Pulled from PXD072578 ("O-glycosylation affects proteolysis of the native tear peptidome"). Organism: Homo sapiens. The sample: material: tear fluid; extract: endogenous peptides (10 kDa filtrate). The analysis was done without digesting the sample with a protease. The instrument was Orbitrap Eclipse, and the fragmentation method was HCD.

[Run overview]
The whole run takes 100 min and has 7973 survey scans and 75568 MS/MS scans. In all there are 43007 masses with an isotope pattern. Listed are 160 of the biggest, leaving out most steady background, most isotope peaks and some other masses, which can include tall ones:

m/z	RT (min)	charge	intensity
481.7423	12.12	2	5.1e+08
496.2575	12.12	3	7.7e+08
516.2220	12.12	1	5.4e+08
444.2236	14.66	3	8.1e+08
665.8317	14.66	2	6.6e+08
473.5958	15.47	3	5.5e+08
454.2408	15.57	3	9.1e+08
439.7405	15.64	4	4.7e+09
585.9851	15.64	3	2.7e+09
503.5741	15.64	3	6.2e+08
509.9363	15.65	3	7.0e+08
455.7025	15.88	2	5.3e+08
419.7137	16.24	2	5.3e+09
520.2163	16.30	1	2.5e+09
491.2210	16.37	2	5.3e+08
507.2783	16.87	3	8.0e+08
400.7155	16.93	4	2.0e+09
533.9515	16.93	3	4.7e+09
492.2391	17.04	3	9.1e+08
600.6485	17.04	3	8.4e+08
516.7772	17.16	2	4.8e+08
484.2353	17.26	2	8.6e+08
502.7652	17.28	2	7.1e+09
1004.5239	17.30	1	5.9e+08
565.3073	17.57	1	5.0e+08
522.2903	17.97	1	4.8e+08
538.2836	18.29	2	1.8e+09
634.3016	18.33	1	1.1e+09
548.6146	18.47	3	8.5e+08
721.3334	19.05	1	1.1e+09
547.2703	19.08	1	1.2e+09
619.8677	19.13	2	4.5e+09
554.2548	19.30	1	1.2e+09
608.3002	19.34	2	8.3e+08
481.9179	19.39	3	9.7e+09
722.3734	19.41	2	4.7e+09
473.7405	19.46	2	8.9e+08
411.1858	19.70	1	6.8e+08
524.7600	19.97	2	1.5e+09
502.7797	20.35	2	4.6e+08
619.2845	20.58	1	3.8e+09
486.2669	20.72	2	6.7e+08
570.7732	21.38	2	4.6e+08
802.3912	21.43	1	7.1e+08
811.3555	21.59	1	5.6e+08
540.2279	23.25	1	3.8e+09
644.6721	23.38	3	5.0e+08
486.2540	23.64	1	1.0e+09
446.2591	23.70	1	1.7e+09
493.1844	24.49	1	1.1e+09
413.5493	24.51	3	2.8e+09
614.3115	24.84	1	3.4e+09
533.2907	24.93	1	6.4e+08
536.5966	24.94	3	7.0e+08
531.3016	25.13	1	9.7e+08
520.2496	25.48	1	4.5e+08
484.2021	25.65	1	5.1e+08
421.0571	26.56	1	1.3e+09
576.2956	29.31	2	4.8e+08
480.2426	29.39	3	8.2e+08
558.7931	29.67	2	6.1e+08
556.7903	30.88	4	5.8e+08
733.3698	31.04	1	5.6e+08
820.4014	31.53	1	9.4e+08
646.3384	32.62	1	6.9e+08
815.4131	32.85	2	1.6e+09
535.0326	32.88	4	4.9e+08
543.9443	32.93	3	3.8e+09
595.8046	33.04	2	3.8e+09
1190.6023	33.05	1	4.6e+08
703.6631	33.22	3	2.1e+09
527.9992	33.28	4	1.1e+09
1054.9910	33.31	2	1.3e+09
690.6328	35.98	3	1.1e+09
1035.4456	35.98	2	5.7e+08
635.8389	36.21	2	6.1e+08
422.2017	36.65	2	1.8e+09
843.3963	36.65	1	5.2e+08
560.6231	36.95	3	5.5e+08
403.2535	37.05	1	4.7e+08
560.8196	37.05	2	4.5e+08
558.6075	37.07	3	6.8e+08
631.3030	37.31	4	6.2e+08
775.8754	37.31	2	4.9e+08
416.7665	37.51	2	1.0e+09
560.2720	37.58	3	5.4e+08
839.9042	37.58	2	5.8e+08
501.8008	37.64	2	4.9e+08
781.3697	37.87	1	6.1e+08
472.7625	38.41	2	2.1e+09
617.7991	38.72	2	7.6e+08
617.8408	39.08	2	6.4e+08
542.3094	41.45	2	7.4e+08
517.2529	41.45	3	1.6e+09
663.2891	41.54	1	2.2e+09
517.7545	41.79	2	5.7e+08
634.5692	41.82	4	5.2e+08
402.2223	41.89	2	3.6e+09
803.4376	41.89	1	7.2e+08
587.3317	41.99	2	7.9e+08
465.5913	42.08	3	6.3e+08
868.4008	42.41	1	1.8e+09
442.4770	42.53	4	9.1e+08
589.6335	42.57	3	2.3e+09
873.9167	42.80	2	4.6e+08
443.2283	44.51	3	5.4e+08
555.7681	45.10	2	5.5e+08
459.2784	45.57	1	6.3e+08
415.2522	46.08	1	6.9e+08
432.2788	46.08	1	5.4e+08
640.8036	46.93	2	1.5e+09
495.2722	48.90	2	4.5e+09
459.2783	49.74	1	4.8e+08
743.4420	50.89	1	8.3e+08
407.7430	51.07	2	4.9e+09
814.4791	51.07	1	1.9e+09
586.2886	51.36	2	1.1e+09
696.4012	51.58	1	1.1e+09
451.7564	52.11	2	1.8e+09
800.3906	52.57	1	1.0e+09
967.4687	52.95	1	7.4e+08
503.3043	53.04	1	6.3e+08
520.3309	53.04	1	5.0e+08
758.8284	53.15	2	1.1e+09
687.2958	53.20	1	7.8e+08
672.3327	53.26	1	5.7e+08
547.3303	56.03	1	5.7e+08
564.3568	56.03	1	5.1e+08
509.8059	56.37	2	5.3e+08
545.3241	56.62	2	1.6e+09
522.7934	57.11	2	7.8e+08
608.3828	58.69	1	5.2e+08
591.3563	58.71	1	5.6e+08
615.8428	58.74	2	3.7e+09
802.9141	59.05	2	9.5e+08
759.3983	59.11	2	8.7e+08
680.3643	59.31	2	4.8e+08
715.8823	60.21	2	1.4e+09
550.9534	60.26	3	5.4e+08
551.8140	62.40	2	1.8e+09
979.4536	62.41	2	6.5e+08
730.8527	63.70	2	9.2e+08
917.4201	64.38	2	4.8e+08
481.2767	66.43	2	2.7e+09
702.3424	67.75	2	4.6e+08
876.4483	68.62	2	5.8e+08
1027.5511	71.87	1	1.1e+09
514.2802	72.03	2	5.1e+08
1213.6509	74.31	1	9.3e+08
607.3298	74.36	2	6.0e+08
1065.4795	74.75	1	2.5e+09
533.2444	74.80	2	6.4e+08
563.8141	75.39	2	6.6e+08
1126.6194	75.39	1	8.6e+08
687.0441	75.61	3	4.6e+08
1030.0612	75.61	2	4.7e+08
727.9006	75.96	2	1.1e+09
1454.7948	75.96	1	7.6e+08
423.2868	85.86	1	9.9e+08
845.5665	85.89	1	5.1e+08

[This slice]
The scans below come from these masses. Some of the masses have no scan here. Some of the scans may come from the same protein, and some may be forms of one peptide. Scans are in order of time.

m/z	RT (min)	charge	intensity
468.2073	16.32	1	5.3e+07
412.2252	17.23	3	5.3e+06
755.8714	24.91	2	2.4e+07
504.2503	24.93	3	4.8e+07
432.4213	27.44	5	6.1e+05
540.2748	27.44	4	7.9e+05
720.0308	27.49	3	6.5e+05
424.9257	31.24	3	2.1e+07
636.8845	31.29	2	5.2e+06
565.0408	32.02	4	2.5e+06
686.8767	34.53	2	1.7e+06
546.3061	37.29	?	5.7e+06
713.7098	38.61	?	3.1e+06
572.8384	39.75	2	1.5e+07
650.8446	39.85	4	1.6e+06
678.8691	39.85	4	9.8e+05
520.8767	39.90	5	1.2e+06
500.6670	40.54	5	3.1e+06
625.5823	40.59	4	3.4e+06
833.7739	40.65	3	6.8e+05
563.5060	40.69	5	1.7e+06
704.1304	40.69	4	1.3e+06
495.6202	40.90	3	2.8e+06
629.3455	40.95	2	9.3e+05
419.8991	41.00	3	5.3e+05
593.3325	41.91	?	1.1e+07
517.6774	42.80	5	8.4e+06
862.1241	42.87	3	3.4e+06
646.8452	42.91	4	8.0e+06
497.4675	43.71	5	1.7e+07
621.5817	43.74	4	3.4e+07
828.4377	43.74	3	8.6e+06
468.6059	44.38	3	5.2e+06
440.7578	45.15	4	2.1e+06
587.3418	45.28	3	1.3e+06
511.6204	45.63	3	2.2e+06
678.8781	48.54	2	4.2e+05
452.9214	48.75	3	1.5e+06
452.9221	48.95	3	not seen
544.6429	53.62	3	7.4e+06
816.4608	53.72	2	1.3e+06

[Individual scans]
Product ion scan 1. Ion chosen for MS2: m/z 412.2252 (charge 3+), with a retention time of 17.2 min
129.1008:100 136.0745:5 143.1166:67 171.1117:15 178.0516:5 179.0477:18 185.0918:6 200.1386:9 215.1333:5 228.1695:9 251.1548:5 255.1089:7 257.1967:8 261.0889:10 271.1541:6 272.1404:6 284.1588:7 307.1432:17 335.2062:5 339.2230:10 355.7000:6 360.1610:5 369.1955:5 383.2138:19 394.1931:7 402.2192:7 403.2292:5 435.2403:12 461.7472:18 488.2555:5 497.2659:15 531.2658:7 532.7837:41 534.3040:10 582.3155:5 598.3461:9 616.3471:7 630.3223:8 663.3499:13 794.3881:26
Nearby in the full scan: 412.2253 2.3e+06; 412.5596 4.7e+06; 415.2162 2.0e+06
Putative IDs: {"AVAAKMEVKKC[Carbamidomethyl]": "very high"}
Peak identities: a2 at 143.1166 | y9^2 at 532.7837 | y6 at 794.3881 | y1 at 179.0477 | y7^2 at 461.7472 | y2 at 307.1432 | y8^2 at 497.2659 | b2 at 171.1117 | y5 at 663.3499 | y3 at 435.2403 | int(ME) at 261.0889 | y4 at 534.3040 | int(VK) at 228.1695 | int(AK) at 200.1386 | int(KK) at 257.1967 | int(AAKM) at 402.2192 | y8-H2O^2 at 488.2555 | int(MEV) at 360.1610 | y10^2 at 582.3155

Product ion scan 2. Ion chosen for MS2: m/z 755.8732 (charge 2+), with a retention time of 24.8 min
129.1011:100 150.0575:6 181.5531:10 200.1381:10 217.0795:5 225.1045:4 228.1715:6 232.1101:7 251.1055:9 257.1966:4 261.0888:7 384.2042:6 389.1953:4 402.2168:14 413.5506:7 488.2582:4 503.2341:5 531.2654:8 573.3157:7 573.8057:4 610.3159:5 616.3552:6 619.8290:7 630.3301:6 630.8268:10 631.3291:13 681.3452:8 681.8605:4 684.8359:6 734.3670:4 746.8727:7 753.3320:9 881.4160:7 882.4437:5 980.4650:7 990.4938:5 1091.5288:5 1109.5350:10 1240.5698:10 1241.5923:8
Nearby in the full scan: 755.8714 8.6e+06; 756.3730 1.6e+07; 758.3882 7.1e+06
Putative IDs: {"AAKMEVKKC[Carbamidomethyl]VDTM": "very high"}
Peak identities: b4 at 402.2168 | b11^2 isotope at 631.3291 | b11^2 at 630.8268 | y9 at 1109.5350 | y10 at 1240.5698 | y2 at 251.1055 | y6 at 753.3320 | b5 at 531.2654 | b12^2 at 681.3452 | b10^2 at 573.3157 | y7 at 881.4160 | prec-H2O^2 at 746.8727 | b4-H2O at 384.2042 | y1 at 150.0575 | y11^2 at 684.8359 | b6 at 630.3301 | y9-H2O at 1091.5288

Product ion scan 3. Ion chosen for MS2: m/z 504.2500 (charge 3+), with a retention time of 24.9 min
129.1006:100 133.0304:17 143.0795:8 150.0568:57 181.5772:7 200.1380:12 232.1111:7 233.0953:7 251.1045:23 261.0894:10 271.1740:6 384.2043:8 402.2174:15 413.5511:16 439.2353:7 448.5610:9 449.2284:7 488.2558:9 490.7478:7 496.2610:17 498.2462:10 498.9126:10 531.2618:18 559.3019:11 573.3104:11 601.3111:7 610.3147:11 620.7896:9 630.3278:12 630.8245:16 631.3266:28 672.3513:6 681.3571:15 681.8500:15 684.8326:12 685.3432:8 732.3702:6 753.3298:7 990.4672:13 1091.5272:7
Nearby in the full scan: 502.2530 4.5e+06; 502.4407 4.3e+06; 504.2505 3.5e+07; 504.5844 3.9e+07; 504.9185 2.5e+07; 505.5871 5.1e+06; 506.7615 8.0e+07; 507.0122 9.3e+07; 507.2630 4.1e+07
Same neutral mass as scan 2, in a different charge state and at about the same time. Shared peaks include that scan's b6, b10^2, b11^2, b12^2, y1, y2, y6 and y11^2.
Putative IDs: {"AAKMEVKKC[Carbamidomethyl]VDTM": "very high"}
Peak identities: y1 at 150.0568 | y2 at 251.1045 | b5 at 531.2618 | b11^2 at 630.8245 | b12^2 at 681.3571 | b4 at 402.2174 | int(AK) at 200.1380 | b6 at 630.3278 | y11^2 at 684.8326 | b10^2 at 573.3104 | int(ME) at 261.0894 | prec-H2O^3 at 498.2462 | int(KMEV) at 488.2558 | y10^2 at 620.7896 | b4-H2O at 384.2043 | b2 at 143.0795 | y2-H2O at 233.0953 | y8^2 at 490.7478 | y6 at 753.3298 | y9-H2O at 1091.5272 | b12-H2O^2 at 672.3513 | b3 at 271.1740

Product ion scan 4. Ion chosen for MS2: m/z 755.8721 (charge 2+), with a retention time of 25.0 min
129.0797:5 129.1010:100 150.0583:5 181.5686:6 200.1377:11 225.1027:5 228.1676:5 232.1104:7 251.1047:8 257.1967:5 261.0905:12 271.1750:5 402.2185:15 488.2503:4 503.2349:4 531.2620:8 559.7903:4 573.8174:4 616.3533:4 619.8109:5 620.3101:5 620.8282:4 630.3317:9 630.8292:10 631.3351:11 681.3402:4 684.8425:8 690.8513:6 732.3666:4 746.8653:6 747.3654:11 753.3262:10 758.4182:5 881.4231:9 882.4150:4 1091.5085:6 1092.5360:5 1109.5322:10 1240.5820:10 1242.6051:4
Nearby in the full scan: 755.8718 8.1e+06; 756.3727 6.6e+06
Same neutral mass as scan 3, in a different charge state and at about the same time. Shared peaks include that scan's b4, b5, b6, b11^2, y1, y2, y6 and y11^2.
Putative IDs: {"AAKMEVKKC[Carbamidomethyl]VDTM": "very high"}
Peak identities: b4 at 402.2185 | prec-NH3^2 at 747.3654 | b11^2 isotope at 631.3351 | y10 at 1240.5820 | y6 at 753.3262 | y9 at 1109.5322 | b11^2 at 630.8292 | b6 at 630.3317 | y7 at 881.4231 | y2 at 251.1047 | y11^2 at 684.8425 | b5 at 531.2620 | prec-H2O^2 at 746.8653 | y9-H2O at 1091.5085 | y1 at 150.0583 | b3 at 271.1750 | b7 at 758.4182 | b12^2 at 681.3402 | int(KMEV) at 488.2503

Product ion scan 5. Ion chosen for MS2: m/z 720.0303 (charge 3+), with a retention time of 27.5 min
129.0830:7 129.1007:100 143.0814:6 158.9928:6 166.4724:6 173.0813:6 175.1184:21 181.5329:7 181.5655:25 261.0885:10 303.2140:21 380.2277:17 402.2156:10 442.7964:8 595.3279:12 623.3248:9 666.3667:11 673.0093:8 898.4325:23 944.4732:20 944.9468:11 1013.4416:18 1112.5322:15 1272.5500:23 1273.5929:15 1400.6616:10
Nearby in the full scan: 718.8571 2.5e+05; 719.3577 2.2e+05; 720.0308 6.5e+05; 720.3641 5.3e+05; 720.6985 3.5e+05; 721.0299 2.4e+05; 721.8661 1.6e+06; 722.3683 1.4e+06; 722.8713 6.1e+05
Against scan 2, the neutral mass is about 647.34 Da heavier. Recurring here: that scan's b4. Shifted by that mass: that scan's y2 to 898.4325 (y7 here), y6 to 1400.6616 (y11 here).
Putative IDs: {"AAKMEVKKC[Carbamidomethyl]VDTMAYEKR": "very high"}
Peak identities: y10 at 1272.5500 | y7 at 898.4325 | y1 at 175.1184 | y2 at 303.2140 | y15^2 at 944.4732 | y9 at 1112.5322 | y4 at 595.3279 | y5 at 666.3667 | y11 at 1400.6616 | int(ME) at 261.0885 | b4 at 402.2156 | b2 at 143.0814

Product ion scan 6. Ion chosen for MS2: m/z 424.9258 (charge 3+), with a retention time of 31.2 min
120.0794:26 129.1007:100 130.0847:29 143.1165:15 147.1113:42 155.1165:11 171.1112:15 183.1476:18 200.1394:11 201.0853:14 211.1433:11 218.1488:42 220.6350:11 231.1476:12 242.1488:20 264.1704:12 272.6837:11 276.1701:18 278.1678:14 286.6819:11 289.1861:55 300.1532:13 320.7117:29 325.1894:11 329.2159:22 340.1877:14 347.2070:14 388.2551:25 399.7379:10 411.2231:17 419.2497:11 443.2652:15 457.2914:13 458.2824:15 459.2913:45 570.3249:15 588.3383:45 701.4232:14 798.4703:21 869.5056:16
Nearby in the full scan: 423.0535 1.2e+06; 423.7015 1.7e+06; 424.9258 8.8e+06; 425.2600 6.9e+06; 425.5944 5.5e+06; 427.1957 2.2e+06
Putative IDs: {"KFKAPLEAVAAK": "very high"}
Peak identities: y1-H2O at 129.1007 | y3 at 289.1861 | y6 at 588.3383 | y5 at 459.2913 | y2 at 218.1488 | y1 at 147.1113 | y1-NH3 at 130.0847 | imm. F at 120.0794 | y4 at 388.2551 | y8 at 798.4703 | int(AVA) at 242.1488 | b2 at 276.1701 | int(PL-CO) at 183.1476 | int(APLE) at 411.2231 | y9 at 869.5056 | int(AV) at 171.1112 | y6-H2O at 570.3249 | b4-NH3 at 458.2824 | int(AV-CO) at 143.1165 | b8^2 at 443.2652 | int(PLE) at 340.1877 | int(FKA) at 347.2070 | int(EA) at 201.0853 | y7 at 701.4232 | b5-NH3^2 at 278.1678 | b4-H2O at 457.2914 | int(EAV) at 300.1532 | b5^2 at 286.6819 | int(PL) at 211.1433 | y2-H2O at 200.1394 | prec-NH3^3 at 419.2497 | y8^2 at 399.7379

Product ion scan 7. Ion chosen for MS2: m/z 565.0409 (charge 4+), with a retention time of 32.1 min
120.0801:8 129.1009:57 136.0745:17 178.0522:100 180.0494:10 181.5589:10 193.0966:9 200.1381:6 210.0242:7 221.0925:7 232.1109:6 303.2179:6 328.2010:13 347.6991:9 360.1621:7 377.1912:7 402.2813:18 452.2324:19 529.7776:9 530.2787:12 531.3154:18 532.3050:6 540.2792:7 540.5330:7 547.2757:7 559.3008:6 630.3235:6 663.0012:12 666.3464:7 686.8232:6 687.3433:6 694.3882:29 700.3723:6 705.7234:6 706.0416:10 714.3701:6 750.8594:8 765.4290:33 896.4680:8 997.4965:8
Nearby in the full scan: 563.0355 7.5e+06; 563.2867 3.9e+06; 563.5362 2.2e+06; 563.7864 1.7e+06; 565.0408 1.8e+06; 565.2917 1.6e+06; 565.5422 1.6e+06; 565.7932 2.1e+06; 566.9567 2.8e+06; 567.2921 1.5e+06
Against scan 5, this peptide measures about 99.07 Da heavier. Shifted by that mass: that scan's y2 to 402.2813 (y3 here), y4 to 694.3882 (y5 here), y5 to 765.4290 (y6 here), y7 to 997.4965 (y8 here).
Putative IDs: {"AAKMEVKKC[Carbamidomethyl]VDTMAYEKRV": "high"}
Peak identities: y6 at 765.4290 | y5 at 694.3882 | y4 at 531.3154 | y3 at 402.2813 | imm. Y at 136.0745 | y16^3 at 663.0012 | y5^2 at 347.6991 | b4-NH3^2 at 193.0966 | y8 at 997.4965 | y7 at 896.4680 | b6 at 630.3235

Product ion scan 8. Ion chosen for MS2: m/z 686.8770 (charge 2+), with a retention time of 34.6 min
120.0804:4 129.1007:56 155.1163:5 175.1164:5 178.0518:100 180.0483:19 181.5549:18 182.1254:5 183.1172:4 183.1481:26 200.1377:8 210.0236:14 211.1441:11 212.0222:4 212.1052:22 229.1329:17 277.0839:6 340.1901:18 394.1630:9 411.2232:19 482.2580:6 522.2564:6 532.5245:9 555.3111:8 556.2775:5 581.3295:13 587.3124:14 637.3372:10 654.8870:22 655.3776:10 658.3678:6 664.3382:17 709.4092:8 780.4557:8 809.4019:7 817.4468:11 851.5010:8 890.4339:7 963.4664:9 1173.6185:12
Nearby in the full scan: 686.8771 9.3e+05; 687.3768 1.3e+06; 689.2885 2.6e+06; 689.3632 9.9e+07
Putative IDs: {"KAPLEAVAAKM[Oxidation]EV": "very high"}
Peak identities: y6 at 664.3382 | y11^2 at 587.3124 | y11 at 1173.6185 | y9 at 963.4664 | y3 at 394.1630 | b2 at 200.1377 | b9 at 851.5010 | b8 at 780.4557 | b11-NH3^2 at 555.3111 | y4 at 522.2564 | b2-H2O at 182.1254

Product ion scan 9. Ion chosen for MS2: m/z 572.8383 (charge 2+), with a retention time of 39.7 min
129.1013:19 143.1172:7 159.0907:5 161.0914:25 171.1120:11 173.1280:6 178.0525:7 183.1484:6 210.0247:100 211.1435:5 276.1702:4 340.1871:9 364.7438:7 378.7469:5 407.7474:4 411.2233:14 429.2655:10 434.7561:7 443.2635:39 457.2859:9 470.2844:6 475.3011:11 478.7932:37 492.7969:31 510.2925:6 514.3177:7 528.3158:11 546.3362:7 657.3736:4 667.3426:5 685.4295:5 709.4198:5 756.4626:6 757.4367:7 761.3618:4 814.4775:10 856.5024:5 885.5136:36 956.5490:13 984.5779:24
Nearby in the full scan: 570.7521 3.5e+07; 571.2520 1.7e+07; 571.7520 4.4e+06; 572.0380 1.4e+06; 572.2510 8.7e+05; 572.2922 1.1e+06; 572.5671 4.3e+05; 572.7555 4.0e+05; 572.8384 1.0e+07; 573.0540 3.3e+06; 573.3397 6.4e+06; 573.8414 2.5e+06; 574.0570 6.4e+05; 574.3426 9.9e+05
Compared with scan 6, the neutral mass is about 128.09 Da lighter. Recurring here: that scan's b2 and b8^2. Moved by the same mass: that scan's y3 to 161.0914 (y2 here).
Putative IDs: {"KFKAPLEAVAA": "very high"}
Peak identities: b8^2 at 443.2635 | b8 at 885.5136 | b9^2 at 492.7969 | y2 at 161.0914 | b9 at 984.5779 | int(APLE) at 411.2233 | b4 at 475.3011 | b10^2 at 528.3158 | int(AV) at 171.1120 | b7 at 814.4775 | b4-H2O at 457.2859 | int(PLE) at 340.1871 | int(AV-CO) at 143.1172 | b8-NH3^2 at 434.7561 | int(PL-CO) at 183.1484 | int(PLEAV) at 510.2925 | int(PL) at 211.1435 | b6 at 685.4295 | b7^2 at 407.7474 | b2 at 276.1702

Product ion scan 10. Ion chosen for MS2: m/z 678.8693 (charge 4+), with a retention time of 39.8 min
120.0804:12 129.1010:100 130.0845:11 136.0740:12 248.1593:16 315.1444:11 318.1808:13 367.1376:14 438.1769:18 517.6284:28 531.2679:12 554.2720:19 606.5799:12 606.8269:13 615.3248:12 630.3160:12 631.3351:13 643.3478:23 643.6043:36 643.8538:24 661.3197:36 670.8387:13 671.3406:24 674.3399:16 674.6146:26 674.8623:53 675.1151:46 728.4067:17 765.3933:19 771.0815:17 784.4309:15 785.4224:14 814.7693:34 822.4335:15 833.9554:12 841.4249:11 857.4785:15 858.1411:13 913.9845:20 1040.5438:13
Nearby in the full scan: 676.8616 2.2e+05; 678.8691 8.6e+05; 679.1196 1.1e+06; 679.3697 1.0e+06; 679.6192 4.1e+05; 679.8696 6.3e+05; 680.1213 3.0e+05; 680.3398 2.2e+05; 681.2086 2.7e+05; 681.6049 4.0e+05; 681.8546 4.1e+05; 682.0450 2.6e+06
Putative IDs: {"AAKMEVKKC[Carbamidomethyl]VDTMAYEKRVLITK": "high"}
Peak identities: y1-H2O at 129.1010 | prec-NH3^4 isotope at 674.8623 | prec-NH3^4 2nd isotope at 675.1151 | y21^4 isotope at 643.6043 | y20^3 at 814.7693 | prec-NH3^4 at 674.6146 | y21^4 2nd isotope at 643.8538 | y21^4 at 643.3478 | y15^2 at 913.9845 | y19^3 at 771.0815 | y2 at 248.1593 | y13^2 at 784.4309 | y21^3 at 857.4785 | b21^3 at 822.4335 | b5 at 531.2679 | imm. Y at 136.0740 | b6 at 630.3160 | y14^2 at 833.9554 | y1-NH3 at 130.0845

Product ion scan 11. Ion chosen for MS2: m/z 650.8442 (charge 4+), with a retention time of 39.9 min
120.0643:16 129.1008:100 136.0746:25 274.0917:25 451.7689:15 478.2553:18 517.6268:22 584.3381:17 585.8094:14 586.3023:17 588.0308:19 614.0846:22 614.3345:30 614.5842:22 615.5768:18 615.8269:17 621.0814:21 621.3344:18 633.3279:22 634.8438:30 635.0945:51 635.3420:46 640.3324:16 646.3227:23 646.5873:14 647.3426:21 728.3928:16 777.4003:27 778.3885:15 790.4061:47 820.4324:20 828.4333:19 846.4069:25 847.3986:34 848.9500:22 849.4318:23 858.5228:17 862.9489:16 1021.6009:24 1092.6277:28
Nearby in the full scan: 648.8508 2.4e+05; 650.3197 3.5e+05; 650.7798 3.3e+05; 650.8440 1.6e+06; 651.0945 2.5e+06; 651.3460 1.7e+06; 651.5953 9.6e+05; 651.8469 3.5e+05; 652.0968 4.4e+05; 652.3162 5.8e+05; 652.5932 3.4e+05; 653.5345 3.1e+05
Putative IDs: {"AAKM[Oxidation]EVKKC[Carbamidomethyl]VDTMAYEKRVLIT": "high"}
Peak identities: prec-CH4SO^4 isotope at 635.0945 | prec-CH4SO^4 2nd isotope at 635.3420 | prec-CH4SO^4 at 634.8438 | y9 at 1092.6277 | y19^3 at 777.4003 | imm. Y at 136.0746 | y8 at 1021.6009 | b6 at 646.3227 | y1 at 120.0643 | y18^3 at 728.3928 | b8^2 at 451.7689 | prec-NH3^4 at 646.5873

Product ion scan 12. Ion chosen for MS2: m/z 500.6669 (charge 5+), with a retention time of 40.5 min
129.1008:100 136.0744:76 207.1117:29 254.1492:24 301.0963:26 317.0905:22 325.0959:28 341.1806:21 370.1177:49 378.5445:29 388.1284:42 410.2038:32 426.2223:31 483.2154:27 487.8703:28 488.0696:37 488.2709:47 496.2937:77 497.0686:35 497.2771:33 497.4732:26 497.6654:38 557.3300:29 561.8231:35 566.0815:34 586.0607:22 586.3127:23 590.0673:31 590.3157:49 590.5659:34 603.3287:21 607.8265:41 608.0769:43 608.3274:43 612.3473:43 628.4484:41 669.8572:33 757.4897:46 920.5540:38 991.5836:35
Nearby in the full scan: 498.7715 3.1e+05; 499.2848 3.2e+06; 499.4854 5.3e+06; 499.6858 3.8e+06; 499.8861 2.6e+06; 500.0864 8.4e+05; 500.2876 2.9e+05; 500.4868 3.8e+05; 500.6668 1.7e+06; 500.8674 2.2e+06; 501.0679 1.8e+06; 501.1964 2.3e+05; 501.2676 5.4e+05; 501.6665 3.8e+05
Putative IDs: {"AAKM[Oxidation]EVKKC[Carbamidomethyl]VDTMAYEKRVLI": "high"}
Peak identities: y8^2 at 496.2937 | imm. Y at 136.0744 | prec-CH4SO^5 2nd isotope at 488.2709 | y6 at 757.4897 | y10^2 at 612.3473 | y5 at 628.4484 | y7 at 920.5540 | prec-CH4SO^5 isotope at 488.0696 | y9^2 at 561.8231 | prec-H2O^5 at 497.0686 | y8 at 991.5836 | y11^2 at 669.8572 | b11^3 at 426.2223 | prec-CH4SO^5 at 487.8703 | b3-NH3 at 254.1492 | y10-H2O^2 at 603.3287

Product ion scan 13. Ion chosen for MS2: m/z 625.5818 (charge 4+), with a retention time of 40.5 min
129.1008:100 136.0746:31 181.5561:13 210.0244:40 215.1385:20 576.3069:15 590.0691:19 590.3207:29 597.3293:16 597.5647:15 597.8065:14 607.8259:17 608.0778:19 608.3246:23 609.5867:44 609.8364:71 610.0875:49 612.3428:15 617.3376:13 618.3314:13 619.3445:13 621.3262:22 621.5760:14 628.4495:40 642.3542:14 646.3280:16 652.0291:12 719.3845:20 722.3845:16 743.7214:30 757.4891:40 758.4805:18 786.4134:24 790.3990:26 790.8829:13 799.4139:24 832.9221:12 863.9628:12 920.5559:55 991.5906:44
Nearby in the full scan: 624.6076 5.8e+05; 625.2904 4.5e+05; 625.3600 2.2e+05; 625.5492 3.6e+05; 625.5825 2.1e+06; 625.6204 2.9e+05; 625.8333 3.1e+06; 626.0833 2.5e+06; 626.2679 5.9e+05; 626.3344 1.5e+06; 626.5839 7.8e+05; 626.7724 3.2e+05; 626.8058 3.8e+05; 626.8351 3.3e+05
Same neutral mass as scan 12, in a different charge state and at about the same time. Recurring here: scan 12's y5, y6, y7, y8 and y10^2.
Putative IDs: {"AAKM[Oxidation]EVKKC[Carbamidomethyl]VDTMAYEKRVLI": "very high"}
Peak identities: prec-CH4SO^4 isotope at 609.8364 | y7 at 920.5559 | prec-CH4SO^4 2nd isotope at 610.0875 | prec-CH4SO^4 at 609.5867 | y8 at 991.5906 | y6 at 757.4891 | y5 at 628.4495 | imm. Y at 136.0746 | y18^3 at 743.7214 | b14^2 at 790.3990 | y13^2 at 799.4139 | y19^3 at 786.4134 | y20^4 2nd isotope at 608.3246 | prec-NH3^4 at 621.3262 | y12^2 at 719.3845 | y20^4 isotope at 608.0778 | y20^4 at 607.8259 | b6 at 646.3280 | y10^2 at 612.3428 | prec-NH3^4 isotope at 621.5760 | y13-NH3^2 at 790.8829 | a6 at 618.3314

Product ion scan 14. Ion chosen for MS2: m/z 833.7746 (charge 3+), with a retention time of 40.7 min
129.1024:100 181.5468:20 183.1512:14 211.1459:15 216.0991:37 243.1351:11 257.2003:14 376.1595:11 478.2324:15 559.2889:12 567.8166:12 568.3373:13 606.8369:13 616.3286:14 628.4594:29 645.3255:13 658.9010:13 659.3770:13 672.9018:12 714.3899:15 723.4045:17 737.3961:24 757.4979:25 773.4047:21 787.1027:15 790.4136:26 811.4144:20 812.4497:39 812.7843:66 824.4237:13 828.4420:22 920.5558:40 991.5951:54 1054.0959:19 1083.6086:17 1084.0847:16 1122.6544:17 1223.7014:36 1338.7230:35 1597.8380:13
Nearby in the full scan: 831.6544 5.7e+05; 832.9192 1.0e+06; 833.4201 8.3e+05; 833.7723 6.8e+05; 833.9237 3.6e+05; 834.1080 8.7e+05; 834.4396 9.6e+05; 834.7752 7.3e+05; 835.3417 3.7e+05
The same neutral mass as scan 12, at another charge and at about the same time. Recurring here: scan 12's y5, y6, y7 and y8.
Putative IDs: {"AAKM[Oxidation]EVKKC[Carbamidomethyl]VDTMAYEKRVLI": "high"}
Peak identities: prec-CH4SO^3 isotope at 812.7843 | y8 at 991.5951 | y7 at 920.5558 | prec-CH4SO^3 at 812.4497 | y10 at 1223.7014 | y11 at 1338.7230 | y5 at 628.4594 | y13-H2O^2 at 790.4136 | y6 at 757.4979 | y9 at 1122.6544 | y13 at 1597.8380 | int(M[Oxidation]EV) at 376.1595

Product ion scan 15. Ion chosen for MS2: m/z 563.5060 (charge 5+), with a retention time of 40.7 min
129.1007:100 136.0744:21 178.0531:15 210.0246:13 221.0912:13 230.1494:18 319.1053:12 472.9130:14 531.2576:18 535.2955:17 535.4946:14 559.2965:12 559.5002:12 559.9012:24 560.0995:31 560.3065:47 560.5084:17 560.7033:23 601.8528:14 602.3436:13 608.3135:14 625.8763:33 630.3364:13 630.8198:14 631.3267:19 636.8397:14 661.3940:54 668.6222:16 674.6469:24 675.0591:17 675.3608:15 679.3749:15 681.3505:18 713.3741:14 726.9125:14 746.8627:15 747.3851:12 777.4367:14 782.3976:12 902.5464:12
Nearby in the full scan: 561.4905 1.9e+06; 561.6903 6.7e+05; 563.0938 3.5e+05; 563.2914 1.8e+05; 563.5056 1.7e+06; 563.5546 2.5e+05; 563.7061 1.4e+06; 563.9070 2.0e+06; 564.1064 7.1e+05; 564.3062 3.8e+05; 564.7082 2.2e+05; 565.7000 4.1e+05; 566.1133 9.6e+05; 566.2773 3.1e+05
Compared with scan 2, the neutral mass is about 1302.76 Da heavier. The peaks in common include that scan's b5, b6, b11^2 and b12^2.
Putative IDs: {"AAKMEVKKC[Carbamidomethyl]VDTMAYEKRVLITKT": "high"}
Peak identities: y11^2 at 661.3940 | y10^2 at 625.8763 | prec-NH3^5 at 560.0995 | prec-H2O^5 at 559.9012 | imm. Y at 136.0744 | b11^2 isotope at 631.3267 | b5 at 531.2576 | b12^2 at 681.3505 | y2-H2O at 230.1494 | b13^2 at 746.8627 | b11^2 at 630.8198 | y12^2 at 726.9125 | y13^2 at 777.4367 | b6 at 630.3364 | b14^2 at 782.3976

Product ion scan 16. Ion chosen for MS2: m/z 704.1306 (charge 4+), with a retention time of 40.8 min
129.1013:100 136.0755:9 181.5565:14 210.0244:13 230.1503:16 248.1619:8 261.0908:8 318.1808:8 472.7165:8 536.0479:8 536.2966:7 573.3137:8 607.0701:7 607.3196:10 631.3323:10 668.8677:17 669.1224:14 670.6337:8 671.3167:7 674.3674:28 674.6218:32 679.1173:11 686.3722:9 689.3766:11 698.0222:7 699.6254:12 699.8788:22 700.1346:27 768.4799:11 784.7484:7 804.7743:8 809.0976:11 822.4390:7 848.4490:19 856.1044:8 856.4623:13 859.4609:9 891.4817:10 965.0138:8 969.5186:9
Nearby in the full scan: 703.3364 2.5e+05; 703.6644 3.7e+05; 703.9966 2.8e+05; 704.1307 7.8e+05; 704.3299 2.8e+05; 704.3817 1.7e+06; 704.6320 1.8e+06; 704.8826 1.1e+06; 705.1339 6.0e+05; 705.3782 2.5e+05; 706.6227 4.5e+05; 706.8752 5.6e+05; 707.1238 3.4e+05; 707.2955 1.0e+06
Against scan 10, this peptide measures about 101.05 Da heavier. The peaks in common include scan 10's b21^3. Shifted by that mass, divided by the ion's charge: scan 10's y19^3 to 804.7743 (y20^3 here), y20^3 to 848.4490 (y21^3 here).
Putative IDs: {"AAKMEVKKC[Carbamidomethyl]VDTMAYEKRVLITKT": "high"}
Peak identities: prec-NH3^4 isotope at 700.1346 | prec-NH3^4 at 699.8788 | y21^3 at 848.4490 | y2-H2O at 230.1503 | prec-H2O^4 at 699.6254 | y23^4 at 686.3722 | imm. Y at 136.0755 | y2 at 248.1619 | b10^2 at 573.3137 | y20^3 at 804.7743 | b21^3 at 822.4390 | b20^3 at 784.7484

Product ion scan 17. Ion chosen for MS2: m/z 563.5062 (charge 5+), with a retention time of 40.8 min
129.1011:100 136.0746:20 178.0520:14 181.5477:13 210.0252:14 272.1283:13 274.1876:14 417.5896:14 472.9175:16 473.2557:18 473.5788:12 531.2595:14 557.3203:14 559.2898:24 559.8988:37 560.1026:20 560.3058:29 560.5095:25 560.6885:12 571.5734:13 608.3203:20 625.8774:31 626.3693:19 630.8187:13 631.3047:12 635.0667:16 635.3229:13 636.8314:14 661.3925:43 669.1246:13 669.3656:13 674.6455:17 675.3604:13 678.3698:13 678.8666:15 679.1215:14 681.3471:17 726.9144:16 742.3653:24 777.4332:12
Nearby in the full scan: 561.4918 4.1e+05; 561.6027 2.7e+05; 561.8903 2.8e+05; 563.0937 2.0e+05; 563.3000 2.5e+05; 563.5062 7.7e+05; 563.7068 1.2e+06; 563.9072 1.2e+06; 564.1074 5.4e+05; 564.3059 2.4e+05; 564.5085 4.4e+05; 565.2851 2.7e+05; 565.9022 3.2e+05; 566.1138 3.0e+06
The same precursor as scan 15 and at about the same time. Shared peaks include that scan's b5, b11^2, b12^2, y10^2, y11^2, y12^2 and y13^2.
Putative IDs: {"AAKMEVKKC[Carbamidomethyl]VDTMAYEKRVLITKT": "low"}
Peak identities: y11^2 at 661.3925 | prec-H2O^5 at 559.8988 | y10^2 at 625.8774 | prec-NH3^5 isotope at 560.3058 | prec-NH3^5 2nd isotope at 560.5095 | prec-NH3^5 at 560.1026 | imm. Y at 136.0746 | b12^2 at 681.3471 | y12^2 at 726.9144 | b5 at 531.2595 | y10^3 at 417.5896 | b11^2 at 630.8187 | y13^2 at 777.4332

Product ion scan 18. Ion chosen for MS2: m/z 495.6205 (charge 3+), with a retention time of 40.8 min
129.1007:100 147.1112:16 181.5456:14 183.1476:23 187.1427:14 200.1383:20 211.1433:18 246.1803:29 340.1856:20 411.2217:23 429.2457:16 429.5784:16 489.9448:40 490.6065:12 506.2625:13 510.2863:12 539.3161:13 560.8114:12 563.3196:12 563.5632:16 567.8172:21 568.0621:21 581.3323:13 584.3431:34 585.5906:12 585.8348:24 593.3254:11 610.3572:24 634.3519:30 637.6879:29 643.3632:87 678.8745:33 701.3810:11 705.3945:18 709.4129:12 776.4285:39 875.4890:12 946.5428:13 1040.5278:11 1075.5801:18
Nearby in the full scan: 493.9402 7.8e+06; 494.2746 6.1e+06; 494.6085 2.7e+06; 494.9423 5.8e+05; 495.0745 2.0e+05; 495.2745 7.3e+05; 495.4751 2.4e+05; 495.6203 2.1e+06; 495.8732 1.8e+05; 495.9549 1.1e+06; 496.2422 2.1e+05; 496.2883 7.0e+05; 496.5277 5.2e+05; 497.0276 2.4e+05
Against scan 8, this peptide measures about 112.10 Da heavier. The peaks in common include that scan's b2. Shifted by that mass, divided by the ion's charge: that scan's y3 to 506.2625 (y4 here), y4 to 634.3519 (y5 here), y6 to 776.4285 (y7 here), y9 to 1075.5801 (y10 here), y11^2 to 643.3632 (y12^2 here).
Putative IDs: {"KAPLEAVAAKMEVK": "very high"}
Peak identities: y1-H2O at 129.1007 | y12^2 at 643.3632 | prec-NH3^3 at 489.9448 | y7 at 776.4285 | y13^2 at 678.8745 | y5 at 634.3519 | y2 at 246.1803 | y11-H2O^2 at 585.8348 | b6 at 610.3572 | int(APLE) at 411.2217 | int(PL-CO) at 183.1476 | b2 at 200.1383 | int(PLE) at 340.1856 | int(PL) at 211.1433 | y6 at 705.3945 | y10 at 1075.5801 | y1 at 147.1112 | y8-H2O^2 at 429.2457 | b5 at 539.3161 | y4 at 506.2625 | y9 at 946.5428 | int(PLEAV) at 510.2863 | y8 at 875.4890 | b7 at 709.4129 | b6-NH3 at 593.3254

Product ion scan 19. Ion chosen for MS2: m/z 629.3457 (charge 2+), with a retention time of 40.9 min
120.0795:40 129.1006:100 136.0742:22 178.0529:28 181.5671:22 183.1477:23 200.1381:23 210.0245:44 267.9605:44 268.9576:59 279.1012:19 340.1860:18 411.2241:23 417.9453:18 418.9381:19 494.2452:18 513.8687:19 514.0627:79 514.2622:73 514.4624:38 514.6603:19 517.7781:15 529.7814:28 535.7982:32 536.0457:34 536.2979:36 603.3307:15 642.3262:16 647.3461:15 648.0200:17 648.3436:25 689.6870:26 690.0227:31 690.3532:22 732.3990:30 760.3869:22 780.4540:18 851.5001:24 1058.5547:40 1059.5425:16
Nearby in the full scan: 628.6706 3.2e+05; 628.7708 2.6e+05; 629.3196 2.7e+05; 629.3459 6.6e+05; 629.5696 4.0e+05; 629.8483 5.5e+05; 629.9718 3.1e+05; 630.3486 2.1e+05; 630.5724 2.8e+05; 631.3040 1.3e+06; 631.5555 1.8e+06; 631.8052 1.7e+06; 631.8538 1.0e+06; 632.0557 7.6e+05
Compared with scan 18, the neutral mass is about 227.16 Da lighter. Recurring here: scan 18's b2. Moved by the same mass, divided by the ion's charge: scan 18's y4 to 279.1012 (y2 here), y12^2 to 529.7814 (y10^2 here).
Putative IDs: {"KAPLEAVAAKME": "high"}
Peak identities: y10 at 1058.5547 | y10^2 at 529.7814 | y6 at 648.3436 | b9 at 851.5001 | b2 at 200.1381 | y2 at 279.1012 | b8 at 780.4540

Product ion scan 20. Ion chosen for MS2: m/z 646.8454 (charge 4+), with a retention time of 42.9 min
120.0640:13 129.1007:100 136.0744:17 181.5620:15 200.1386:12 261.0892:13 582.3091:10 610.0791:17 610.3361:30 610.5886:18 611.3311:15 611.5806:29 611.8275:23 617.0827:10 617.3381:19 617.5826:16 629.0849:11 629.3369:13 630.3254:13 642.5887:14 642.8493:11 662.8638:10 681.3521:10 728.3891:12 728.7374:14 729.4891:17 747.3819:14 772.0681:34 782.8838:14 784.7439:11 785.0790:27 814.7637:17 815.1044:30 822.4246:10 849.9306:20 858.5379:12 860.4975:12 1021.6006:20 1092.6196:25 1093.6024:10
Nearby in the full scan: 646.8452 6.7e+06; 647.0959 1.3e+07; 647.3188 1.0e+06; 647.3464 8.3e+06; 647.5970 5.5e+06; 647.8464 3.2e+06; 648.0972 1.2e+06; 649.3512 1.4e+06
Relative to scan 11, the neutral mass is about 16.00 Da lighter. Shared peaks include that scan's y1, y8, y9 and y18^3. Moved by the same mass, divided by the ion's charge: scan 11's b6 to 630.3254, y19^3 to 772.0681.
Putative IDs: {"AAKMEVKKC[Carbamidomethyl]VDTMAYEKRVLIT": "very high"}
Peak identities: y19^3 at 772.0681 | y20^3 isotope at 815.1044 | b20^3 isotope at 785.0790 | y9 at 1092.6196 | y8 at 1021.6006 | y14^2 at 849.9306 | y20^3 at 814.7637 | y6 at 729.4891 | imm. Y at 136.0744 | prec-NH3^4 at 642.5887 | y1 at 120.0640 | y21^4 isotope at 629.3369 | b6 at 630.3254 | y7 at 858.5379 | y18^3 at 728.3891 | y21^4 at 629.0849 | b20^3 at 784.7439 | b12^2 at 681.3521 | y11^2 at 662.8638 | b21^3 at 822.4246

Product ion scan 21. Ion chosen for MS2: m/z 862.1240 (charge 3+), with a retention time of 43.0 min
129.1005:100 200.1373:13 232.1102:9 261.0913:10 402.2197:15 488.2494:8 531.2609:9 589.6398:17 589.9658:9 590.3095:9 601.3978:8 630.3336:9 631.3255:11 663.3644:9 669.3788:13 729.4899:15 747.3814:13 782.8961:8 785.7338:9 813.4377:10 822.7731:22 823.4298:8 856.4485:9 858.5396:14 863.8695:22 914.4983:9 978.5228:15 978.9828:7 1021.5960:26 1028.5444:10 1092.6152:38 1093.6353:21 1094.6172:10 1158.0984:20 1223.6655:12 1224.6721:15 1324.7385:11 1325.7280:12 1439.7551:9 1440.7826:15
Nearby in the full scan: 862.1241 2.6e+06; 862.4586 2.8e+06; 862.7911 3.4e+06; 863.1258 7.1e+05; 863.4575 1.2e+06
The same neutral mass as scan 20, at another charge and at about the same time. Recurring here: that scan's b6, y6, y7 and y8.
Putative IDs: {"AAKMEVKKC[Carbamidomethyl]VDTMAYEKRVLIT": "high"}
Peak identities: y8 at 1021.5960 | y10 isotope at 1224.6721 | b4 at 402.2197 | y6 at 729.4899 | y7 at 858.5396 | y10 at 1223.6655 | y11 at 1324.7385 | b9-H2O at 1028.5444 | prec-NH3^3 at 856.4485 | b5 at 531.2609 | b6 at 630.3336 | y12 at 1439.7551 | int(KMEV) at 488.2494 | y5 at 601.3978

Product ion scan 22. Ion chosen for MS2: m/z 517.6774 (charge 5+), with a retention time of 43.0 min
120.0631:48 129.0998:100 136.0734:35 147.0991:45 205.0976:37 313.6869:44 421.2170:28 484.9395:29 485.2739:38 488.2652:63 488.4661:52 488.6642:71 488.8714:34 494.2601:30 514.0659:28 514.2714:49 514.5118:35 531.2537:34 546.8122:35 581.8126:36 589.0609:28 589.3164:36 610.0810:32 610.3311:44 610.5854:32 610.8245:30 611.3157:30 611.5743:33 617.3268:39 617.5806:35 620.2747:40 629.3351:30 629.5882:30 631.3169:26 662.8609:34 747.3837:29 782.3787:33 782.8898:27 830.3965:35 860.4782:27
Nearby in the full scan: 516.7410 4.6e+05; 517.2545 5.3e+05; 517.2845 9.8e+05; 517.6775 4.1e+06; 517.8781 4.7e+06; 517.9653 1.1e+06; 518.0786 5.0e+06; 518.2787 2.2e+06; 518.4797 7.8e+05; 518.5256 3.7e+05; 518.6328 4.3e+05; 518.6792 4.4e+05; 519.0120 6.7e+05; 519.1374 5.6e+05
Putative IDs: {"AAKMEVKKC[Carbamidomethyl]VDTMAYEKRVLIT": "low"}
Peak identities: prec-NH3^5 at 514.2714 | imm. Y at 136.0734 | y11^2 at 662.8609 | b5 at 531.2537 | b14^2 at 782.3787

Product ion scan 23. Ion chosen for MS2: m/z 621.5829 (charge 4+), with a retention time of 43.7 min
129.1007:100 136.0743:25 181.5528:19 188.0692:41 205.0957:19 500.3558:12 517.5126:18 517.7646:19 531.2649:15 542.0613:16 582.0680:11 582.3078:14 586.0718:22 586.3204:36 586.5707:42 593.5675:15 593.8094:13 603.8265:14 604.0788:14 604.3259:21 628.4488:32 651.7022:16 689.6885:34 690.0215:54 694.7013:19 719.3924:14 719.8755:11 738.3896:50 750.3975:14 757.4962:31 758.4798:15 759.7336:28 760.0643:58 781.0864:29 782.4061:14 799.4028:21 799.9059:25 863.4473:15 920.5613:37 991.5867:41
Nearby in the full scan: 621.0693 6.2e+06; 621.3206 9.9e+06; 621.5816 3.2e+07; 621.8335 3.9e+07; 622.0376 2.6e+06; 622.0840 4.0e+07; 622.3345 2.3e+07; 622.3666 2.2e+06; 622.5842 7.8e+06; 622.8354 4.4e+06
Compared with scan 13, this peptide measures about 16.00 Da lighter. The peaks in common include scan 13's y5, y6, y7, y8, y12^2 and y13^2. Shifted by that mass, divided by the ion's charge: that scan's y18^3 to 738.3896, y19^3 to 781.0864.
Putative IDs: {"AAKMEVKKC[Carbamidomethyl]VDTMAYEKRVLI": "very high"}
Peak identities: y18^3 at 738.3896 | y8 at 991.5867 | y7 at 920.5613 | y5 at 628.4488 | y6 at 757.4962 | y19^3 at 781.0864 | imm. Y at 136.0743 | y13^2 isotope at 799.9059 | y13^2 at 799.4028 | y10-NH3^2 isotope at 604.3259 | y17^3 at 694.7013 | y16^3 at 651.7022 | b5 at 531.2649 | y14^2 at 863.4473 | y10-NH3^2 at 603.8265 | y12^2 at 719.3924 | y4 at 500.3558

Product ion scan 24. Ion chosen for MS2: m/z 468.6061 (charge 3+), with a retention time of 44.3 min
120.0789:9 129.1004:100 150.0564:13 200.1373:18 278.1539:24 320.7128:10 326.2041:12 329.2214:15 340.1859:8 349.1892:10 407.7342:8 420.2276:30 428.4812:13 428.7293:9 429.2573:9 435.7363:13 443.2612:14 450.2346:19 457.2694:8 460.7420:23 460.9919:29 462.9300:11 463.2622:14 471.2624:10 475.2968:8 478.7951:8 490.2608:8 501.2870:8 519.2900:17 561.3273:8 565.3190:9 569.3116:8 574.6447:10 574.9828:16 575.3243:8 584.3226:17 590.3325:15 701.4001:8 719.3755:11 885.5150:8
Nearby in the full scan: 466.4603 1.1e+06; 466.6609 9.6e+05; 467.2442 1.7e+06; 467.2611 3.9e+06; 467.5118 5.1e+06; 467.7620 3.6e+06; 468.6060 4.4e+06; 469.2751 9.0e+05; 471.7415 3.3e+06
Compared with scan 6, this peptide measures about 131.04 Da heavier. The peaks in common include scan 6's b8^2. Moved by the same mass: scan 6's y1 to 278.1539 (y2 here), y2 to 349.1892 (y3 here), y3 to 420.2276 (y4 here), y4 to 519.2900 (y5 here), y5 to 590.3325 (y6 here).
Putative IDs: {"KFKAPLEAVAAKM": "very high"}
Peak identities: y4 at 420.2276 | y2 at 278.1539 | y5 at 519.2900 | y6 at 590.3325 | prec-NH3^3 isotope at 463.2622 | b8^2 at 443.2612 | y1 at 150.0564 | y7 at 719.3755 | prec-NH3^3 at 462.9300 | y3 at 349.1892 | imm. F at 120.0789 | b4 at 475.2968 | int(PLE) at 340.1859 | b8 at 885.5150 | y8-H2O^2 at 407.7342

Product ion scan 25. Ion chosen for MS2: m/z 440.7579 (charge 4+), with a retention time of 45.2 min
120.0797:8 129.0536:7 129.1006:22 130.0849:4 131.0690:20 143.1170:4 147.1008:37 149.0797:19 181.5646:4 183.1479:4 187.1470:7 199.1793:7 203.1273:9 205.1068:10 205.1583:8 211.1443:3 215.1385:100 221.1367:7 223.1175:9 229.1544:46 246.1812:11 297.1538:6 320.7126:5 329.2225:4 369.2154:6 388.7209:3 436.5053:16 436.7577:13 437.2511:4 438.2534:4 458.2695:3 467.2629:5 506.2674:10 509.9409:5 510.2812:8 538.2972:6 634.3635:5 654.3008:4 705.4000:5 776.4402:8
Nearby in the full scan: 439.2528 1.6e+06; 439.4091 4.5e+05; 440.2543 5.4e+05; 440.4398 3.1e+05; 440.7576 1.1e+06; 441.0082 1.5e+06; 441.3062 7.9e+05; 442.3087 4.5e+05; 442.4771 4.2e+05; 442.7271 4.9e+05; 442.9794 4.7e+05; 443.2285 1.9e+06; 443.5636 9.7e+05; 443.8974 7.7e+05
Compared with scan 18, this peptide measures about 275.16 Da heavier. The peaks in common include scan 18's y2, y4, y5, y6 and y7.
Putative IDs: {"KFKAPLEAVAAKMEVK": "high"}
Peak identities: b6^3 at 229.1544 | prec-NH3^4 at 436.5053 | prec-NH3^4 isotope at 436.7577 | y2 at 246.1812 | y4 at 506.2674 | y7 at 776.4402 | imm. F at 120.0797 | y10^2 at 538.2972 | y6 at 705.4000 | y5 at 634.3635 | y1-NH3 at 130.0849 | y8^2 at 438.2534 | y7^2 at 388.7209 | b4-NH3 at 458.2695

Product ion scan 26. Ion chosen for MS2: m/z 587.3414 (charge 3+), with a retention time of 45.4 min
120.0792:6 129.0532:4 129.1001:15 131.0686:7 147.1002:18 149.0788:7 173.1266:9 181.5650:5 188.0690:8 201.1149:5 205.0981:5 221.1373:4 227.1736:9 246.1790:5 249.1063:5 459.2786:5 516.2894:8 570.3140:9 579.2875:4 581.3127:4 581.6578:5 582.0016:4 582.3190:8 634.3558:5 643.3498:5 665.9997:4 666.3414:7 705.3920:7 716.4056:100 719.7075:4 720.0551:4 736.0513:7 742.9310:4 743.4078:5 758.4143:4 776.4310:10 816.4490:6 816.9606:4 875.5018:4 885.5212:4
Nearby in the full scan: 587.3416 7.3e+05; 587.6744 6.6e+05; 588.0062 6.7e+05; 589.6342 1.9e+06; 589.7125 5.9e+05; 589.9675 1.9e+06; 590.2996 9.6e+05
The same neutral mass as scan 25, in a different charge state and at about the same time. Shared peaks include scan 25's y2, y5, y6 and y7.
Putative IDs: {"KFKAPLEAVAAKMEVK": "high"}
Peak identities: y1-H2O at 129.1001 | y7 at 776.4310 | y6 at 705.3920 | imm. F at 120.0792 | y15^2 at 816.4490 | y2 at 246.1790 | prec-NH3^3 at 581.6578 | y5 at 634.3558 | y8 at 875.5018 | y14^2 at 742.9310 | y7-H2O at 758.4143 | b8 at 885.5212

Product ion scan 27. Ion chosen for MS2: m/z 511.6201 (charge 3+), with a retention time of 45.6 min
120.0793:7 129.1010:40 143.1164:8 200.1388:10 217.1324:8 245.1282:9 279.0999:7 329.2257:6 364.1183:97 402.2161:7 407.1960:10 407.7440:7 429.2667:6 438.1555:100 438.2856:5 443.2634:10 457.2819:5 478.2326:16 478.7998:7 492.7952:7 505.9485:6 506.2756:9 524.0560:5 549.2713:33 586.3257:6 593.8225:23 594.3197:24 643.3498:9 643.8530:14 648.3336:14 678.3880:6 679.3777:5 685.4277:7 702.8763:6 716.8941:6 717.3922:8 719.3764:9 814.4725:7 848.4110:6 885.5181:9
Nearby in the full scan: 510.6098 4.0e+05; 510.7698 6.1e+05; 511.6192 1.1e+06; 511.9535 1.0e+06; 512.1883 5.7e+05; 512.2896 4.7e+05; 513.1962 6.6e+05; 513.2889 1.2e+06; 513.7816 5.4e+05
Against scan 24, this peptide measures about 129.04 Da heavier. Recurring here: scan 24's b8 and b8^2. Shifted by that mass: scan 24's y1 to 279.0999 (y2 here), y2 to 407.1960 (y3 here), y3 to 478.2326 (y4 here), y4 to 549.2713 (y5 here), y5 to 648.3336 (y6 here).
Putative IDs: {"KFKAPLEAVAAKME": "very high"}
Peak identities: y5 at 549.2713 | y4 at 478.2326 | y6 at 648.3336 | b8^2 at 443.2634 | y3 at 407.1960 | b8 at 885.5181 | y7 at 719.3764 | b7^2 at 407.7440 | b6 at 685.4277 | imm. F at 120.0793 | int(AAKM) at 402.2161 | y2 at 279.0999 | b9^2 at 492.7952 | b7 at 814.4725 | y13^2 at 702.8763 | y8 at 848.4110 | prec-NH3^3 at 505.9485

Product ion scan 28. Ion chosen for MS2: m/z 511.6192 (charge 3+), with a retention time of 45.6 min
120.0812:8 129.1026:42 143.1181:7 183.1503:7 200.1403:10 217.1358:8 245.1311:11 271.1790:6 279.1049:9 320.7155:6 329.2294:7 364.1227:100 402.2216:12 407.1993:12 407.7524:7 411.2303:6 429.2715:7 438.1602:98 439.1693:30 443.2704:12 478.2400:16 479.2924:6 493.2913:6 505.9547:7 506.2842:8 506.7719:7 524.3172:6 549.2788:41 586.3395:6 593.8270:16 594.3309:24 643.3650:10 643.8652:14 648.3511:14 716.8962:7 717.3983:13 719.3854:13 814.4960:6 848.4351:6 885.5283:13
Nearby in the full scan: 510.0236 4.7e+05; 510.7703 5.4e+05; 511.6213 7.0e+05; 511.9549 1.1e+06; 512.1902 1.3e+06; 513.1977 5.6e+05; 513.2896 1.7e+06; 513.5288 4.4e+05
The same precursor as scan 27 and at about the same time. Recurring here: scan 27's b7^2, b8, b8^2, y2, y3, y4, y5 and y7.
Putative IDs: {"KFKAPLEAVAAKME": "very high"}
Peak identities: y5 at 549.2788 | y4 at 478.2400 | y6 at 648.3511 | y7 at 719.3854 | b8 at 885.5283 | b8^2 at 443.2704 | int(AAKM) at 402.2216 | y3 at 407.1993 | y2 at 279.1049 | prec-NH3^3 isotope at 506.2842 | imm. F at 120.0812 | prec-NH3^3 at 505.9547 | b7^2 at 407.7524 | b7 at 814.4960 | int(APLE) at 411.2303 | y8 at 848.4351 | int(AAK) at 271.1790

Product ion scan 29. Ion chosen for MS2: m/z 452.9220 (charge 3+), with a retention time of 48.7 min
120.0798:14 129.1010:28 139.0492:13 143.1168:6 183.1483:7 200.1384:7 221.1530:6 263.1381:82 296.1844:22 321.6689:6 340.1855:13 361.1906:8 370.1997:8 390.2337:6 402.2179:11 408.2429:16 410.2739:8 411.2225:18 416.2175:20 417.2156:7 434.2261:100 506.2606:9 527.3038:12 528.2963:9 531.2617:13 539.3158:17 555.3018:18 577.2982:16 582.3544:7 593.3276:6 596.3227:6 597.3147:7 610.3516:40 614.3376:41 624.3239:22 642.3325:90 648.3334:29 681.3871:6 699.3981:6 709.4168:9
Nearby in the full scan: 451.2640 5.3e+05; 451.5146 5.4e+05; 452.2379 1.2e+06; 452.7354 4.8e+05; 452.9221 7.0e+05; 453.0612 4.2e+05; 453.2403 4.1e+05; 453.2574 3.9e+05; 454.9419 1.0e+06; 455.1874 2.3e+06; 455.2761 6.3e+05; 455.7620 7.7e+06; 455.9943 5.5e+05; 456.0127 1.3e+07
Relative to scan 8, the neutral mass is about 16.00 Da lighter. Shared peaks include scan 8's b2. Shifted by that mass: scan 8's y4 to 506.2606, y6 to 648.3334.
Putative IDs: {"KAPLEAVAAKMEV": "very high"}
Peak identities: b6 at 610.3516 | y6 at 648.3334 | b5 at 539.3158 | y5 at 577.2982 | y4 at 506.2606 | b7 at 709.4168 | b4 at 410.2739 | a6 at 582.3544 | b2 at 200.1384 | b6-NH3 at 593.3276

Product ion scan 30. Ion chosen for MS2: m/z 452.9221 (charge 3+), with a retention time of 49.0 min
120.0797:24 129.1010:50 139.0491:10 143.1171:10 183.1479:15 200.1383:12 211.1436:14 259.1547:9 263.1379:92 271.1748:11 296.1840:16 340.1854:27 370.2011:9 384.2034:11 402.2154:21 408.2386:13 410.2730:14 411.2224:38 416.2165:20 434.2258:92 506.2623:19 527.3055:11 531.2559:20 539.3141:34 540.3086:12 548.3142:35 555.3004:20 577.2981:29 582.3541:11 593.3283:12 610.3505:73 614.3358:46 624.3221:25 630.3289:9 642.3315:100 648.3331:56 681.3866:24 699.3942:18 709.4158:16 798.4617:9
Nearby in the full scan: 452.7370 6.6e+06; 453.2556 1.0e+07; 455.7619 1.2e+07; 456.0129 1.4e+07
Same precursor as scan 29 and at about the same time. The peaks in common include scan 29's b2, b4, b5, b6, b7, y4, y5 and y6.
Putative IDs: {"KAPLEAVAAKMEV": "very high"}
Peak identities: b6 at 610.3505 | y6 at 648.3331 | int(APLE) at 411.2224 | b5 at 539.3141 | y5 at 577.2981 | int(PLE) at 340.1854 | int(AAKM) at 402.2154 | y4 at 506.2623 | b7 at 709.4158 | b4 at 410.2730 | b6-NH3 at 593.3283 | b2 at 200.1383 | a6 at 582.3541 | int(AAK) at 271.1748 | y6-H2O at 630.3289

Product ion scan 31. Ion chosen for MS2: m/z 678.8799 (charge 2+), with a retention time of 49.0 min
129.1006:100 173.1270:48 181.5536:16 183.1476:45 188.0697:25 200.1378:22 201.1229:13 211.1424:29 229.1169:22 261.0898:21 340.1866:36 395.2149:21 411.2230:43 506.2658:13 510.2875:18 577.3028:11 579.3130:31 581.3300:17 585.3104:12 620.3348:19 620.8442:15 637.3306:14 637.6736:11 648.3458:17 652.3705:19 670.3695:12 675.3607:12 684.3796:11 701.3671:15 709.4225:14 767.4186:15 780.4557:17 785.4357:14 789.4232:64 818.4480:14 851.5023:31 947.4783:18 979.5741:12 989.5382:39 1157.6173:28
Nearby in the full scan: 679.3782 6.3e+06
The same neutral mass as scan 30, in a different charge state and at about the same time. The peaks in common include that scan's b2, b7, y4, y5 and y6.
Putative IDs: {"KAPLEAVAAKMEV": "very high"}
Peak identities: int(APLE) at 411.2230 | int(PLE) at 340.1866 | y11^2 at 579.3130 | b9 at 851.5023 | y11 at 1157.6173 | b2 at 200.1378 | y2-H2O at 229.1169 | b12^2 at 620.3348 | y9 at 947.4783 | int(PLEAV) at 510.2875 | int(PLEAVA) at 581.3300 | y6 at 648.3458 | b8 at 780.4557 | b7 at 709.4225 | y8 at 818.4480 | y4 at 506.2658 | prec-NH3^2 at 670.3695 | b10 at 979.5741 | y5 at 577.3028

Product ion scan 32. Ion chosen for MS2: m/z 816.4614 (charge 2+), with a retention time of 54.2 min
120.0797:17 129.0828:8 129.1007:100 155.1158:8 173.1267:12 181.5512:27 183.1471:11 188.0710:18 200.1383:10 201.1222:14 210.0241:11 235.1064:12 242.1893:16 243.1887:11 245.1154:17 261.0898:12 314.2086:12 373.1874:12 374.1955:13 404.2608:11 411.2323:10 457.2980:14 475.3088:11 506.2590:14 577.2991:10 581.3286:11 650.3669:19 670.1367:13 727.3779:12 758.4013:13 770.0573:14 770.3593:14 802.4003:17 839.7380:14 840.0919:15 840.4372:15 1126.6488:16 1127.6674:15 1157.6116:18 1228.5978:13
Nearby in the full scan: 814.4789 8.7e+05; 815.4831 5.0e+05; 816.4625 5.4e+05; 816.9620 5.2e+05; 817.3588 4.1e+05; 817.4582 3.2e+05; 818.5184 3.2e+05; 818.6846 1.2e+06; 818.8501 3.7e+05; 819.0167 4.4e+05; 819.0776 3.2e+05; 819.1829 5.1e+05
Relative to scan 31, this peptide measures about 275.16 Da heavier. The peaks in common include that scan's y4, y5 and y11. Moved by the same mass: that scan's b9 to 1126.6488 (b11 here).
Putative IDs: {"KFKAPLEAVAAKMEV": "high"}
Peak identities: y11 at 1157.6116 | imm. F at 120.0797 | b11 at 1126.6488 | y4 at 506.2590 | b3 at 404.2608 | y5 at 577.2991

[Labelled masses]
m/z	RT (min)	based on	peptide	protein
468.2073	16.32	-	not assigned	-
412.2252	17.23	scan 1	AVAAKMEVKKC[Carbamidomethyl]	SCGB1D1
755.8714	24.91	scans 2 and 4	AAKMEVKKC[Carbamidomethyl]VDTM	SCGB1D1
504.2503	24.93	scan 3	AAKMEVKKC[Carbamidomethyl]VDTM	SCGB1D1
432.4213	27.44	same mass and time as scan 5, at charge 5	AAKMEVKKC[Carbamidomethyl]VDTMAYEKR	SCGB1D1
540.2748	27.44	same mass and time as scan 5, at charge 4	AAKMEVKKC[Carbamidomethyl]VDTMAYEKR	SCGB1D1
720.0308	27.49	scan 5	AAKMEVKKC[Carbamidomethyl]VDTMAYEKR	SCGB1D1
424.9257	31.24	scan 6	KFKAPLEAVAAK	SCGB1D1
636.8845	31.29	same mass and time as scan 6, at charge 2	KFKAPLEAVAAK	SCGB1D1
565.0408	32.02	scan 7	AAKMEVKKC[Carbamidomethyl]VDTMAYEKRV	SCGB1D1
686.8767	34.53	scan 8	KAPLEAVAAKM[Oxidation]EV	SCGB1D1
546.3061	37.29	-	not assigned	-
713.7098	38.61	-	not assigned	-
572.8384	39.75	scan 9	KFKAPLEAVAA	SCGB1D1
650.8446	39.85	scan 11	AAKM[Oxidation]EVKKC[Carbamidomethyl]VDTMAYEKRVLIT	SCGB1D1
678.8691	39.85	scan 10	AAKMEVKKC[Carbamidomethyl]VDTMAYEKRVLITK	SCGB1D1
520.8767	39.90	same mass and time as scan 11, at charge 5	AAKM[Oxidation]EVKKC[Carbamidomethyl]VDTMAYEKRVLIT	SCGB1D1
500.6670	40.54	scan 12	AAKM[Oxidation]EVKKC[Carbamidomethyl]VDTMAYEKRVLI	SCGB1D1
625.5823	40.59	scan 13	AAKM[Oxidation]EVKKC[Carbamidomethyl]VDTMAYEKRVLI	SCGB1D1
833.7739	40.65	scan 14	AAKM[Oxidation]EVKKC[Carbamidomethyl]VDTMAYEKRVLI	SCGB1D1
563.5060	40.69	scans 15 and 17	AAKMEVKKC[Carbamidomethyl]VDTMAYEKRVLITKT	SCGB1D1
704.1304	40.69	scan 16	AAKMEVKKC[Carbamidomethyl]VDTMAYEKRVLITKT	SCGB1D1
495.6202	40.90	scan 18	KAPLEAVAAKMEVK	SCGB1D1
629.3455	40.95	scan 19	KAPLEAVAAKME	SCGB1D1
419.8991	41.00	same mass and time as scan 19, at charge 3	KAPLEAVAAKME	SCGB1D1
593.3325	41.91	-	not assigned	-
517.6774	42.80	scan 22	AAKMEVKKC[Carbamidomethyl]VDTMAYEKRVLIT (uncertain)	SCGB1D1, if the peptide is right
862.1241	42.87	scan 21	AAKMEVKKC[Carbamidomethyl]VDTMAYEKRVLIT	SCGB1D1
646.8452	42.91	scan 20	AAKMEVKKC[Carbamidomethyl]VDTMAYEKRVLIT	SCGB1D1
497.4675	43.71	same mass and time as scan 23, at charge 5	AAKMEVKKC[Carbamidomethyl]VDTMAYEKRVLI	SCGB1D1
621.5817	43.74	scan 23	AAKMEVKKC[Carbamidomethyl]VDTMAYEKRVLI	SCGB1D1
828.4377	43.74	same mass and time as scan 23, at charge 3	AAKMEVKKC[Carbamidomethyl]VDTMAYEKRVLI	SCGB1D1
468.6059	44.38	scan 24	KFKAPLEAVAAKM	SCGB1D1
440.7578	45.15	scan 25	KFKAPLEAVAAKMEVK	SCGB1D1
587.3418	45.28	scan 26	KFKAPLEAVAAKMEVK	SCGB1D1
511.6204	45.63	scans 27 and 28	KFKAPLEAVAAKME	SCGB1D1
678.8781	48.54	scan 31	KAPLEAVAAKMEV	SCGB1D1
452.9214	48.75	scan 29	KAPLEAVAAKMEV	SCGB1D1
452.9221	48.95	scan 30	KAPLEAVAAKMEV	SCGB1D1
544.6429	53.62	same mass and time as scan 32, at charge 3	KFKAPLEAVAAKMEV	SCGB1D1
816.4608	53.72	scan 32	KFKAPLEAVAAKMEV	SCGB1D1

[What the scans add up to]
- Scans 1, 2, 3, 4, 5, 6, 7, 8, 9, 10, 11, 12, 13, 14, 15, 16, 18, 19, 20, 21, 23, 24, 25, 26, 27, 28, 29, 30, 31 and 32: 17 peptides of Secretoglobin family 1D member 1 (SCGB1D1, O95968). These scans cover residues 48-80 of its 90 residues. Scans 17 and 22 may belong here too.